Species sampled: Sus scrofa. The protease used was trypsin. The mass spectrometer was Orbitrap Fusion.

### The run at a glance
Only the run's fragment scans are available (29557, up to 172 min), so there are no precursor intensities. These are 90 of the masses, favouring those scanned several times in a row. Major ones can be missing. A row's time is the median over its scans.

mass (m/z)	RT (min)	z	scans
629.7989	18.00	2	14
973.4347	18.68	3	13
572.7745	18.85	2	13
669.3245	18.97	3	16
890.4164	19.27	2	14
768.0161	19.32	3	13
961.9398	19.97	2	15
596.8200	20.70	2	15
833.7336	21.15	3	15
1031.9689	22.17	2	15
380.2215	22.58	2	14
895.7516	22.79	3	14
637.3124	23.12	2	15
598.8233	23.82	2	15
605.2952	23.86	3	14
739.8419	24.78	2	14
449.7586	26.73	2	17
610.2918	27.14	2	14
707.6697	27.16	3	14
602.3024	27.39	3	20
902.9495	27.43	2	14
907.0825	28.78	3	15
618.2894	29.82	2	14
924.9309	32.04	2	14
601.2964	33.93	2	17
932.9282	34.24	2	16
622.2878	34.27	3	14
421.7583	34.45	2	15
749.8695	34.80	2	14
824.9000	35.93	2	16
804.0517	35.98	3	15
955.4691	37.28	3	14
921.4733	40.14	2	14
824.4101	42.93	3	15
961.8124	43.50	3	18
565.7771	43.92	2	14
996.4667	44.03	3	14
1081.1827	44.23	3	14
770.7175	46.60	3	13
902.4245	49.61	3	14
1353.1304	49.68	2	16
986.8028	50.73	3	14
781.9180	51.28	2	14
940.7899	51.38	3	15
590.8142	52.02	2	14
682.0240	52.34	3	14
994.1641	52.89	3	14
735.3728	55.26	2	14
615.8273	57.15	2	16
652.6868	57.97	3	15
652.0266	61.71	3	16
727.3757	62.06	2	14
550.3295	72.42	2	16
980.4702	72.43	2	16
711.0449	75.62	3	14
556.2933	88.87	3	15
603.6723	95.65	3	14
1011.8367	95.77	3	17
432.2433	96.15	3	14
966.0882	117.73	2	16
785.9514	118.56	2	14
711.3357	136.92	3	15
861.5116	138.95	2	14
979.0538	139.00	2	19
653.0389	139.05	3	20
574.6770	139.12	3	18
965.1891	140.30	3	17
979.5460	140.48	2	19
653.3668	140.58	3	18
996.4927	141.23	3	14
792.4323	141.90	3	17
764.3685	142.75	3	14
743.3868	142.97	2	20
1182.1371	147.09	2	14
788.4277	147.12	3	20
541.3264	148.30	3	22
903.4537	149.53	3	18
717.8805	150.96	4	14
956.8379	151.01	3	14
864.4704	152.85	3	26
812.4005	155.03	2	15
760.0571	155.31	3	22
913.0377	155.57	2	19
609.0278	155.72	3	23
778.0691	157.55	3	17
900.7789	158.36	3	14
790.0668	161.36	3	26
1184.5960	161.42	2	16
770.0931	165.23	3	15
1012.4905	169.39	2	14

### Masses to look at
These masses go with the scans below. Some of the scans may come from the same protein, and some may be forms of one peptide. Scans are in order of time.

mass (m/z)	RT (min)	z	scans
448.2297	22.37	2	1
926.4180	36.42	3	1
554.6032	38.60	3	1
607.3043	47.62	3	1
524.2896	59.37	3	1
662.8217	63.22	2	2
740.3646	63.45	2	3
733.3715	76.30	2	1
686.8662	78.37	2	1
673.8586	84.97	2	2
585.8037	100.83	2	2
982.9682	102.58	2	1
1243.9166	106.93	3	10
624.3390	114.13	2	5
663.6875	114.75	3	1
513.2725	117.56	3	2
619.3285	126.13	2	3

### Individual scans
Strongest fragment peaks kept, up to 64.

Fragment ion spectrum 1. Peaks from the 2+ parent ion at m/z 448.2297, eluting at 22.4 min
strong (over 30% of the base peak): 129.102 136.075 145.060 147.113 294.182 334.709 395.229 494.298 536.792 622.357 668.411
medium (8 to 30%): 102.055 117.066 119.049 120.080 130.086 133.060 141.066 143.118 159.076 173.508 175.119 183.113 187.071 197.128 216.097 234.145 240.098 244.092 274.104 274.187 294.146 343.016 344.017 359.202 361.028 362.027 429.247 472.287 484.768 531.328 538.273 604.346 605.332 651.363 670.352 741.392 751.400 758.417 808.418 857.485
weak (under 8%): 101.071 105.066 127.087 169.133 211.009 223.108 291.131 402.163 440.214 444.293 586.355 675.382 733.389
Assignments: 147.113 = y1 +K | 294.182 = y2 +F | 395.229 = y3 +T | 494.298 = y4 +V | 622.357 = y5 +Q | 751.400 = y6 +E | 808.418 = y7 +G | 145.060 = b2 +SG | 274.104 = b3 +E | 402.163 = b4 +Q | 129.102 = y1-H2O | 130.086 = y1-NH3 | 604.346 = y5-H2O | 605.332 = y5-NH3 | 733.389 = y6-H2O | 117.066 = a2 | 101.071 = Imm-Q | 102.055 = Imm-E | 120.080 = Imm-F
Match: SGEQVTFK, 99%
Source protein: Complement factor H isoform a (A0A480TLF3)

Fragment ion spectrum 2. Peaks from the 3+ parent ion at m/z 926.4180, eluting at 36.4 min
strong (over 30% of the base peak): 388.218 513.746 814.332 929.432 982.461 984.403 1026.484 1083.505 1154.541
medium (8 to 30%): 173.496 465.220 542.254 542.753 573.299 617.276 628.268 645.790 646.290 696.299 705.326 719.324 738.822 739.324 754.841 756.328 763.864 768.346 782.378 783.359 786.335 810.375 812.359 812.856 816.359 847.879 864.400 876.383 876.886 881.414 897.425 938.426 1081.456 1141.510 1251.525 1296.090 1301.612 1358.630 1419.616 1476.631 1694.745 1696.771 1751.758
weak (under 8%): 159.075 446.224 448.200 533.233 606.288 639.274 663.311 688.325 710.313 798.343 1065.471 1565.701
Assignments: nothing assigned
Match: not identified

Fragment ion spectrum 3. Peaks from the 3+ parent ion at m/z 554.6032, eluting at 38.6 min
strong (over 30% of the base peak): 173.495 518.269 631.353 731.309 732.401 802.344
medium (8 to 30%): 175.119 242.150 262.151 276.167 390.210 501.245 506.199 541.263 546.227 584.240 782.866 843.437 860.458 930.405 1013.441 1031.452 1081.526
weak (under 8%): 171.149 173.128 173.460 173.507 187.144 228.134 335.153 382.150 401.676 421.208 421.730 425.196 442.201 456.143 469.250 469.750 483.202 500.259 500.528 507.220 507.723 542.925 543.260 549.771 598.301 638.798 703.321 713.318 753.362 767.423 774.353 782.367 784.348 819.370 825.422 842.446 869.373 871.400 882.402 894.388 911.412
Assignments: 175.119 = y1 +R | 262.151 = y2 +S | 390.210 = y3 +Q | 518.269 = y4 +Q | 631.353 = y5 +L | 732.401 = y6 +T | 860.458 = y7 +Q | 421.208 = b3 +KYE | 584.240 = b4 +M(diox) | 731.309 = b5 +F | 802.344 = b6 +A | 401.676 = b6++ | 930.405 = b7 +Q | 1031.452 = b8 +T | 500.259 = y4-H2O | 501.245 = y4-NH3 | 842.446 = y7-H2O | 843.437 = y7-NH3 | 421.730 = y7-H2O++ | 1013.441 = b8-H2O | 507.220 = b8-H2O++ | 774.353 = a6 | 242.150 = internal-LQ | 456.143 = internal-YEM(diox) | 507.723 = b8-H2O++ M+1
Match: KYEM(diox)FAQTLQQSR, 90%
Source protein: Transitional endoplasmic reticulum ATPase (VCP, P03974)

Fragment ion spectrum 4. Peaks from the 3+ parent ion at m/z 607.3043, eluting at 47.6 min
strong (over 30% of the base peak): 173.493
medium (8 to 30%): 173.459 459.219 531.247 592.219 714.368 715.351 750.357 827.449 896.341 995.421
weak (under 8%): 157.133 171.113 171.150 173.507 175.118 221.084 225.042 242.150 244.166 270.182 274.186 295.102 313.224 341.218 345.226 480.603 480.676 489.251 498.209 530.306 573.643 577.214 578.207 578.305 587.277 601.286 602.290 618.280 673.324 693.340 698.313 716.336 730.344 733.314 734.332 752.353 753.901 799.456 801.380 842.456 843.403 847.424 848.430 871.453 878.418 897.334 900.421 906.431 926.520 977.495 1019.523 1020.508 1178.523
Assignments: 175.118 = y1 +R | 274.186 = y2 +V | 345.226 = y3 +A | 530.306 = y5 +NA | 693.340 = y6 +M(diox) | 750.357 = y7 +G | 878.418 = y8 +Q | 1178.523 = y12 | 242.150 = b3 +AIG | 341.218 = b4 +V | 871.453 = b10 | 157.133 = a2 | 313.224 = a4
Match: AIGVLTSGGDAQGM(diox)NAAVR, 90%
Source protein: ATP-dependent 6-phosphofructokinase (A0A480PMR5)

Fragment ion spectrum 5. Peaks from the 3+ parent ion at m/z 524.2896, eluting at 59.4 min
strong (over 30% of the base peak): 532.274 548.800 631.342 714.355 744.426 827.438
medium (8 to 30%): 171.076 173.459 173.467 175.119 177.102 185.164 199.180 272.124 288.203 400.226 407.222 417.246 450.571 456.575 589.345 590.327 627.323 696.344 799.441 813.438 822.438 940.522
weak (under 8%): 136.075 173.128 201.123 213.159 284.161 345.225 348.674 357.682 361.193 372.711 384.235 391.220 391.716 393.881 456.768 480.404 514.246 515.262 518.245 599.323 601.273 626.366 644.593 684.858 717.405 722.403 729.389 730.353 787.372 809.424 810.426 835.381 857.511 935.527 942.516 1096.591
Assignments: 175.119 = y1 +R | 288.203 = y2 +L | 417.246 = y3 +E | 532.274 = y4 +D | 631.342 = y5 +V | 744.426 = y6 +L | 857.511 = y7 +I | 729.389 = y12++ | 384.235 = b3 +LNR | 627.323 = b5 +QD | 714.355 = b6 +S | 357.682 = b6++ | 827.438 = b7 +I | 940.522 = b8 +L | 696.344 = b6-H2O | 348.674 = b6-H2O++ | 809.424 = b7-H2O | 599.323 = a5 | 799.441 = a7 | 173.128 = internal-SI-CO | 185.164 = internal-LV-CO | 201.123 = internal-SI | 213.159 = internal-LV
Match: LNRQDSILVDELR, 99%
Source protein: Lactoperoxidase (A0A8D0TYJ4)

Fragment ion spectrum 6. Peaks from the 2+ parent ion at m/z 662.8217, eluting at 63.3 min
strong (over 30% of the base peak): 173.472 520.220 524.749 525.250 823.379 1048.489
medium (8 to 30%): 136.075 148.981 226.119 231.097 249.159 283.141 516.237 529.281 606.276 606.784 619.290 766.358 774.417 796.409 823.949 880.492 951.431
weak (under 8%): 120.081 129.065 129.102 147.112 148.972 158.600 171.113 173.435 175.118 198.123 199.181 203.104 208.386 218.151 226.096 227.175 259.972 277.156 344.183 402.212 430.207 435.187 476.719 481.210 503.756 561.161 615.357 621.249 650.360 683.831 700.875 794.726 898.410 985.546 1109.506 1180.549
Assignments: 175.118 = y1 +R | 520.220 = y4 +PC(cm)S | 619.290 = y5 +V | 766.358 = y6 +F | 823.379 = y7 +G | 951.431 = y8 +Q | 1048.489 = y9 +P | 524.749 = y9++ | 606.276 = y10++ +Y | 277.156 = b2 +IY | 516.237 = y9-NH3++ | 249.159 = a2 | 198.123 = internal-PQ-CO | 226.119 = internal-PQ | 283.141 = internal-PQG | 430.207 = internal-PQGF | 529.281 = internal-PQGFV | 120.081 = Imm-F | 136.075 = Imm-Y | 525.250 = y9++ M+1
Match: IYPQGFVPC(cm)SR, 99%
Source protein: Lactoperoxidase (A0A8D0TYJ4)

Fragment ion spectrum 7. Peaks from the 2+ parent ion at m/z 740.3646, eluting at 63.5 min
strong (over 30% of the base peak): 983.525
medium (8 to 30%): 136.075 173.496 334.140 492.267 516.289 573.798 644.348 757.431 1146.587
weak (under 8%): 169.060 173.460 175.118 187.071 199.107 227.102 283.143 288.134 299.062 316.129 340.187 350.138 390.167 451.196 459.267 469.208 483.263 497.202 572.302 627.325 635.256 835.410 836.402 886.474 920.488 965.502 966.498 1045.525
Assignments: 175.118 = y1 +R | 459.267 = y4 +NVA | 516.289 = y5 +G | 644.348 = y6 +Q | 757.431 = y7 +I | 886.474 = y8 +E | 983.525 = y9 +P | 492.267 = y9++ | 1146.587 = y10 +Y | 573.798 = y10++ | 187.071 = b2 +EG | 334.140 = b3 +F | 497.202 = b4 +Y | 627.325 = y6-NH3 | 966.498 = y9-NH3 | 483.263 = y9-H2O++ | 169.060 = b2-H2O | 316.129 = b3-H2O | 469.208 = a4 | 199.107 = internal-PE-CO | 227.102 = internal-PE | 340.187 = internal-PEI | 390.167 = internal-YPE | 136.075 = Imm-Y
Match: EGFYPEIQGNVAR, 99%
Source protein: Complement factor H isoform a (A0A480TLF3)

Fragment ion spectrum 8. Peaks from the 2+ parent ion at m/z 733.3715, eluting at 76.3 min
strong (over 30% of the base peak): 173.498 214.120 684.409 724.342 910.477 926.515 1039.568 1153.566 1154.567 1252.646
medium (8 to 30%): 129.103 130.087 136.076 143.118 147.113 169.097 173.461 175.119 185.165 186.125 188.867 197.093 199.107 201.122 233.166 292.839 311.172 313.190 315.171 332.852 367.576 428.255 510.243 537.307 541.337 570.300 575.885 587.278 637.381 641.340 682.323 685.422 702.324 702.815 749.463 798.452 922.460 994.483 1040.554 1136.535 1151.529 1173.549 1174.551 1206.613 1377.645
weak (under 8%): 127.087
Assignments: 147.113 = y1 +K | 537.307 = y4 +QYV | 749.463 = y6 +LV | 910.477 = y7 +C(cm) | 1153.566 = y9 +NE | 1252.646 = y10 +V | 214.120 = b2 +VN | 313.190 = b3 +V | 129.103 = y1-H2O | 130.087 = y1-NH3 | 1136.535 = y9-NH3 | 197.093 = b2-NH3 | 186.125 = a2 | 136.076 = Imm-Y | 1154.567 = y9 M+1
Match: VNVNEC(cm)LVQYVK, 99%
Source protein: Amine oxidase [flavin-containing] A (MAOA, Q6Q2J0)

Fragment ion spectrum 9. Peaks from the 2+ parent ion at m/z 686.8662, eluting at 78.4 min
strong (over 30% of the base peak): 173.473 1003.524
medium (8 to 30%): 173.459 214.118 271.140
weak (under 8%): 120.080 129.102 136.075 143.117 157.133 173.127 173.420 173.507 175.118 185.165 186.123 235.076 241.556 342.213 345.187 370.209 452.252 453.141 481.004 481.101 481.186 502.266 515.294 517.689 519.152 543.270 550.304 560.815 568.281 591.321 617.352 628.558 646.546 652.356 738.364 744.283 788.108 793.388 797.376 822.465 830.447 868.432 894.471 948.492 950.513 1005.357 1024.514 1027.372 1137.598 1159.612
Assignments: 175.118 = y1 +R | 550.304 = y4 +LM(diox)V | 793.388 = y6 +QD | 1003.524 = y8 +PL | 502.266 = y8++ | 1159.612 = y10 +GV | 214.118 = b2 +NV | 271.140 = b3 +G | 370.209 = b4 +V | 186.123 = a2 | 342.213 = a4
Match: NVGVPLQDLM(diox)VR, 90%
Source protein: Aspartyl aminopeptidase (DNPEP, A0A8D2C657)

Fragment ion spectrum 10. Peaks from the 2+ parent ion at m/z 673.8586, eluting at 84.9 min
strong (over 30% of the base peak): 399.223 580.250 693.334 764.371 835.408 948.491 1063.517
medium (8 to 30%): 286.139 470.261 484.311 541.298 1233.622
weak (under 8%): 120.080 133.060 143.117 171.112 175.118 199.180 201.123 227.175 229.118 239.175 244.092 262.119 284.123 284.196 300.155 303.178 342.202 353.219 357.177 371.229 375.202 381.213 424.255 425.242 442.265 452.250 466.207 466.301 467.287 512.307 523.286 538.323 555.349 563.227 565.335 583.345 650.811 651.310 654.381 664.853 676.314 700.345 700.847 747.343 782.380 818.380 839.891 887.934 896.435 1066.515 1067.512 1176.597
Assignments: 175.118 = y1 +R | 303.178 = y2 +Q | 466.207 = y3 +M(diox) | 580.250 = y4 +N | 693.334 = y5 +L | 764.371 = y6 +A | 835.408 = y7 +A | 948.491 = y8 +L | 1063.517 = y9 +D | 1176.597 = y10 +L | 1233.622 = y11 +G | 171.112 = b2 +IG | 284.196 = b3 +L | 399.223 = b4 +D | 512.307 = b5 +L | 583.345 = b6 +A | 654.381 = b7 +A | 563.227 = y4-NH3 | 676.314 = y5-NH3 | 747.343 = y6-NH3 | 818.380 = y7-NH3 | 381.213 = b4-H2O | 565.335 = b6-H2O | 143.117 = a2 | 371.229 = a4 | 484.311 = a5 | 555.349 = a6 | 664.853 = prec-H2O++ | 201.123 = internal-LD-CO | 229.118 = internal-LD | 286.139 = internal-GLD | 300.155 = internal-DLA | 342.202 = internal-LDL
Match: IGLDLAALNM(diox)QR, 90%
Source protein: Lactoperoxidase (A0A8D0TYJ4)

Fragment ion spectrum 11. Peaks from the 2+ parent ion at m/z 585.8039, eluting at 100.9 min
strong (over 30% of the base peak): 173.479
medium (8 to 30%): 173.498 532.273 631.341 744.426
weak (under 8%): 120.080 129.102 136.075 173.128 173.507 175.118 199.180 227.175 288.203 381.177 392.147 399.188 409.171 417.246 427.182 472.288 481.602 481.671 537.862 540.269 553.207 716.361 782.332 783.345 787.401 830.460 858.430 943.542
Compared with scan 5, this peptide measures about 400.25 Da lighter. The peaks in common include that scan's y1, y2, y3, y4, y5 and y6. Moved by the same mass: scan 5's b7 to 427.182 (b4 here), b8 to 540.269 (b5 here).
Assignments: 175.118 = y1 +R | 288.203 = y2 +L | 417.246 = y3 +E | 532.273 = y4 +D | 631.341 = y5 +V | 744.426 = y6 +L | 427.182 = b4 | 540.269 = b5 +L | 409.171 = b4-H2O | 399.188 = a4
Match: (pyro)-QDSILVDELR, 99%
Source protein: Lactoperoxidase (A0A8D0TYJ4)

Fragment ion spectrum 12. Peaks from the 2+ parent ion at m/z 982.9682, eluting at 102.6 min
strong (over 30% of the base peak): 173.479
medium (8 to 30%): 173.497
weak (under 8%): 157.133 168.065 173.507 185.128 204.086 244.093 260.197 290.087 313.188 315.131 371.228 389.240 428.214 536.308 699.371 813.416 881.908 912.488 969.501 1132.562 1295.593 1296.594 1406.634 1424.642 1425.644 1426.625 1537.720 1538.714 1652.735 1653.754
Assignments: 260.197 = y2 +IK | 389.240 = y3 +E | 536.308 = y4 +F | 699.371 = y5 +Y | 813.416 = y6 +N | 912.488 = y7 +V | 969.501 = y8 +G | 1132.562 = y9 +Y | 1295.593 = y10 +M(diox) | 1424.642 = y11 +E | 1537.720 = y12 +L | 1652.735 = y13 +D | 185.128 = b2 +IA | 313.188 = b3 +Q | 428.214 = b4 +D | 371.228 = y3-H2O | 1406.634 = y11-H2O | 881.908 = y14-H2O++ | 157.133 = a2 | 315.131 = internal-AQD | 1296.594 = y10 M+1 | 1425.644 = y11 M+1 | 1538.714 = y12 M+1
Match: IAQDLEM(diox)YGVNYFEIK, 90%
Source protein: Radixin (RDX, P26044)

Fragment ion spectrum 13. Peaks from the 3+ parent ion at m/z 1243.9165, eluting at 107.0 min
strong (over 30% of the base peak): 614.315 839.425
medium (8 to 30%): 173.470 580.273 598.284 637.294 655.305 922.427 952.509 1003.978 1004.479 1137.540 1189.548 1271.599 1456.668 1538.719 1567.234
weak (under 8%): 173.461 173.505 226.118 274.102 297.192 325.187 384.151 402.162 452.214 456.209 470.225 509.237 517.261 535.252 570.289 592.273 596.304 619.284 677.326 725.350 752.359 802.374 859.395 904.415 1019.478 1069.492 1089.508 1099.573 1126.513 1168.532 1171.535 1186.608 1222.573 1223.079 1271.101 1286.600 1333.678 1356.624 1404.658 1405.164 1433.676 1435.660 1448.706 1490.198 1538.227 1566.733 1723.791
Assignments: nothing assigned
Match: no peptide assigned

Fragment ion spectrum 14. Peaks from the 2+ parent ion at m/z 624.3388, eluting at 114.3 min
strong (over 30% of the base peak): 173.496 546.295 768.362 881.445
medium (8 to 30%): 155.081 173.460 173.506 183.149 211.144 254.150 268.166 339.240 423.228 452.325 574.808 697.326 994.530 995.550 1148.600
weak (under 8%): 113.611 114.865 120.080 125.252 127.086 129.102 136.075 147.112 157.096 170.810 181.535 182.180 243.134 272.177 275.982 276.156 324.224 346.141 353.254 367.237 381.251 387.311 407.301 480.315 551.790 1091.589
Assignments: 147.112 = y1 +K | 276.156 = y2 +E | 423.228 = y3 +F | 697.326 = y5 +C(cm)L | 768.362 = y6 +A | 881.445 = y7 +L | 994.530 = y8 +L | 1091.589 = y9 +P | 546.295 = y9++ | 1148.600 = y10 +G | 574.808 = y10++ | 157.096 = b2 +VG | 254.150 = b3 +P | 367.237 = b4 +L | 480.315 = b5 +L | 129.102 = a2 | 339.240 = a4 | 452.325 = a5 | 127.086 = internal-GP-CO | 155.081 = internal-GP | 183.149 = internal-PL-CO | 211.144 = internal-PL | 268.166 = internal-GPL | 346.141 = internal-LAC(cm) | 381.251 = internal-GPLL | 120.080 = Imm-F
Match: VGPLLAC(cm)LFEK, 99%
Source protein: Lactoperoxidase (A0A8D0TYJ4)

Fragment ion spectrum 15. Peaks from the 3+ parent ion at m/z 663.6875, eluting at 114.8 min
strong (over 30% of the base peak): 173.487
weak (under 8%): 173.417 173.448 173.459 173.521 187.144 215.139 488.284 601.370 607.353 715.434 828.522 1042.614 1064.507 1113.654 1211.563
Assignments: 488.284 = y4 | 601.370 = y5 +I | 1064.507 = y9 | 1211.563 = y10 +F
Match: QLQVVPLFGDM(diox)QIELAR, 40%
Source protein: Cytoplasmic FMR1-interacting protein (A0A8D0ZJX7), if the peptide is right

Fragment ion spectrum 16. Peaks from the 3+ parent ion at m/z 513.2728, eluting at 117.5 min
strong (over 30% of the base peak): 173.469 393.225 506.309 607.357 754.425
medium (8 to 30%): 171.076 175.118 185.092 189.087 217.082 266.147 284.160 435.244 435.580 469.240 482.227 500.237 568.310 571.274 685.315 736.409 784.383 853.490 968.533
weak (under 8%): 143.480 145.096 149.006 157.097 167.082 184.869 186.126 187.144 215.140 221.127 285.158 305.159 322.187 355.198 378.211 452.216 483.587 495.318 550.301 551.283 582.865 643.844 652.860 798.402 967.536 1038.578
Assignments: 175.118 = y1 +R | 322.187 = y2 +F | 393.225 = y3 +A | 506.309 = y4 +L | 607.357 = y5 +T | 754.425 = y6 +F | 853.490 = y7 +V | 967.536 = y8 +N | 1038.578 = y9 +A | 217.082 = b2 +TD | 500.237 = b5 +PSV | 571.274 = b6 +A | 685.315 = b7 +N | 784.383 = b8 +V | 305.159 = y2-NH3 | 736.409 = y6-H2O | 652.860 = y12-NH3++ | 482.227 = b5-H2O | 189.087 = a2 | 157.097 = internal-PS-CO | 167.082 = internal-PS-H2O | 185.092 = internal-PS | 187.144 = internal-TL-CO | 215.140 = internal-TL | 284.160 = internal-PSV | 285.158 = internal-VAN | 355.198 = internal-PSVA | 469.240 = internal-PSVAN | 568.310 = internal-PSVANV | 968.533 = y8 M+1
Match: TDPSVANVFTLAFR, 99%
Source protein: Lactoperoxidase (A0A8D0TYJ4)

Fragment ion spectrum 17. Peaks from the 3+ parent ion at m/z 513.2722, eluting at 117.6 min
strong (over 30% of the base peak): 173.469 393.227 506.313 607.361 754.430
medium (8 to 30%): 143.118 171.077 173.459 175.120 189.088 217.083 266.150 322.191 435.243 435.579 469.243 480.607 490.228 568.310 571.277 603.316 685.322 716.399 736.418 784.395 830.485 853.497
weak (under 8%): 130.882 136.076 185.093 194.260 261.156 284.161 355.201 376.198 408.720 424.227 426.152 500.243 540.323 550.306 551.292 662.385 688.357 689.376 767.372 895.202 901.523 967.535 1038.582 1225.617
Same precursor as scan 16 and at about the same time. The peaks in common include that scan's y2, y3, y4, y5, y6, y7, y8 and y9.
Assignments: 175.120 = y1 +R | 322.191 = y2 +F | 393.227 = y3 +A | 506.313 = y4 +L | 607.361 = y5 +T | 754.430 = y6 +F | 853.497 = y7 +V | 967.535 = y8 +N | 1038.582 = y9 +A | 217.083 = b2 +TD | 500.243 = b5 +PSV | 571.277 = b6 +A | 685.322 = b7 +N | 784.395 = b8 +V | 376.198 = y3-NH3 | 736.418 = y6-H2O | 189.088 = a2 | 185.093 = internal-PS | 266.150 = internal-PSV-H2O | 284.161 = internal-PSV | 355.201 = internal-PSVA | 469.243 = internal-PSVAN | 568.310 = internal-PSVANV
Match: TDPSVANVFTLAFR, 99%
Source protein: Lactoperoxidase (A0A8D0TYJ4)

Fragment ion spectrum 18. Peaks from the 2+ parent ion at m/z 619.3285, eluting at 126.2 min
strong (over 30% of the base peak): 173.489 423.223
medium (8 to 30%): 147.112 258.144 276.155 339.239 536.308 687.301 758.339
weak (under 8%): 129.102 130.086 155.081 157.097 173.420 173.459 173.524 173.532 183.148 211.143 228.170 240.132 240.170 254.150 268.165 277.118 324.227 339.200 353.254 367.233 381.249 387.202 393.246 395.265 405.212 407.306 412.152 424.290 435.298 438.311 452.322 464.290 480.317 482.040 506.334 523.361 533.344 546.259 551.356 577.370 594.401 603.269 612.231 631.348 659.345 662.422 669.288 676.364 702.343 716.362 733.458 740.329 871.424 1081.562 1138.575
Compared with scan 14, this peptide measures about 10.02 Da lighter. Shared peaks include scan 14's b2, b3, b4, b5, y1, y2 and y3. Shifted by that mass: that scan's y5 to 687.301, y6 to 758.339, y7 to 871.424, y9 to 1081.562, y10 to 1138.575.
Assignments: 147.112 = y1 +K | 276.155 = y2 +E | 423.223 = y3 +F | 536.308 = y4 +L | 687.301 = y5 +C(triox) | 758.339 = y6 +A | 871.424 = y7 +L | 1081.562 = y9 +PL | 1138.575 = y10 +G | 157.097 = b2 +VG | 254.150 = b3 +P | 367.233 = b4 +L | 480.317 = b5 +L | 551.356 = b6 +A | 702.343 = b7 +C(triox) | 130.086 = y1-NH3 | 258.144 = y2-H2O | 405.212 = y3-H2O | 669.288 = y5-H2O | 740.329 = y6-H2O | 533.344 = b6-H2O | 129.102 = a2 | 339.239 = a4 | 452.322 = a5 | 523.361 = a6 | 155.081 = internal-GP | 183.148 = internal-PL-CO | 211.143 = internal-PL | 268.165 = internal-GPL | 277.118 = internal-FE | 324.227 = internal-PLL | 381.249 = internal-GPLL | 395.265 = internal-PLLA | 412.152 = internal-C(triox)LF | 546.259 = internal-PLLAC(triox) | 659.345 = internal-PLLAC(triox)L
Match: VGPLLAC(triox)LFEK, 90%
Source protein: Lactoperoxidase (A0A8D0TYJ4)

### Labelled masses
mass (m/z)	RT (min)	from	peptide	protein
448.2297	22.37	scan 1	SGEQVTFK	Complement factor H isoform a (A0A480TLF3)
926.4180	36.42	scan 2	unknown	-
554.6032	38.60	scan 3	KYEM(diox)FAQTLQQSR	VCP
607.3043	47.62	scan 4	AIGVLTSGGDAQGM(diox)NAAVR	ATP-dependent 6-phosphofructokinase (A0A480PMR5)
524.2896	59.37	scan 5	LNRQDSILVDELR	Lactoperoxidase (A0A8D0TYJ4)
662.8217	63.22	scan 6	IYPQGFVPC(cm)SR	Lactoperoxidase (A0A8D0TYJ4)
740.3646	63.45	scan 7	EGFYPEIQGNVAR	Complement factor H isoform a (A0A480TLF3)
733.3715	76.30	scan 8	VNVNEC(cm)LVQYVK	MAOA
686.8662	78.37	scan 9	NVGVPLQDLM(diox)VR	DNPEP
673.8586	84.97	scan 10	IGLDLAALNM(diox)QR	Lactoperoxidase (A0A8D0TYJ4)
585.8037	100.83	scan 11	(pyro)-QDSILVDELR	Lactoperoxidase (A0A8D0TYJ4)
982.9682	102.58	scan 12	IAQDLEM(diox)YGVNYFEIK	RDX
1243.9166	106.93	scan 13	unknown	-
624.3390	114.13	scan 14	VGPLLAC(cm)LFEK	Lactoperoxidase (A0A8D0TYJ4)
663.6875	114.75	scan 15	QLQVVPLFGDM(diox)QIELAR (only a guess)	Cytoplasmic FMR1-interacting protein (A0A8D0ZJX7), if the peptide is right
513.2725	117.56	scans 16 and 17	TDPSVANVFTLAFR	Lactoperoxidase (A0A8D0TYJ4)
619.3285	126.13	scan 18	VGPLLAC(triox)LFEK	Lactoperoxidase (A0A8D0TYJ4)

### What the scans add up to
- Scans 1 and 7: 2 peptides of Complement factor H isoform a (A0A480TLF3). These scans cover residues 303-315 and 1023-1030 of its 1241 residues.
- Scans 5, 6, 10, 11, 14, 16, 17 and 18: 6 peptides of Lactoperoxidase (A0A8D0TYJ4). These scans cover residues 451-464, 522-534, 544-555, 622-632 and 686-696 of its 708 residues.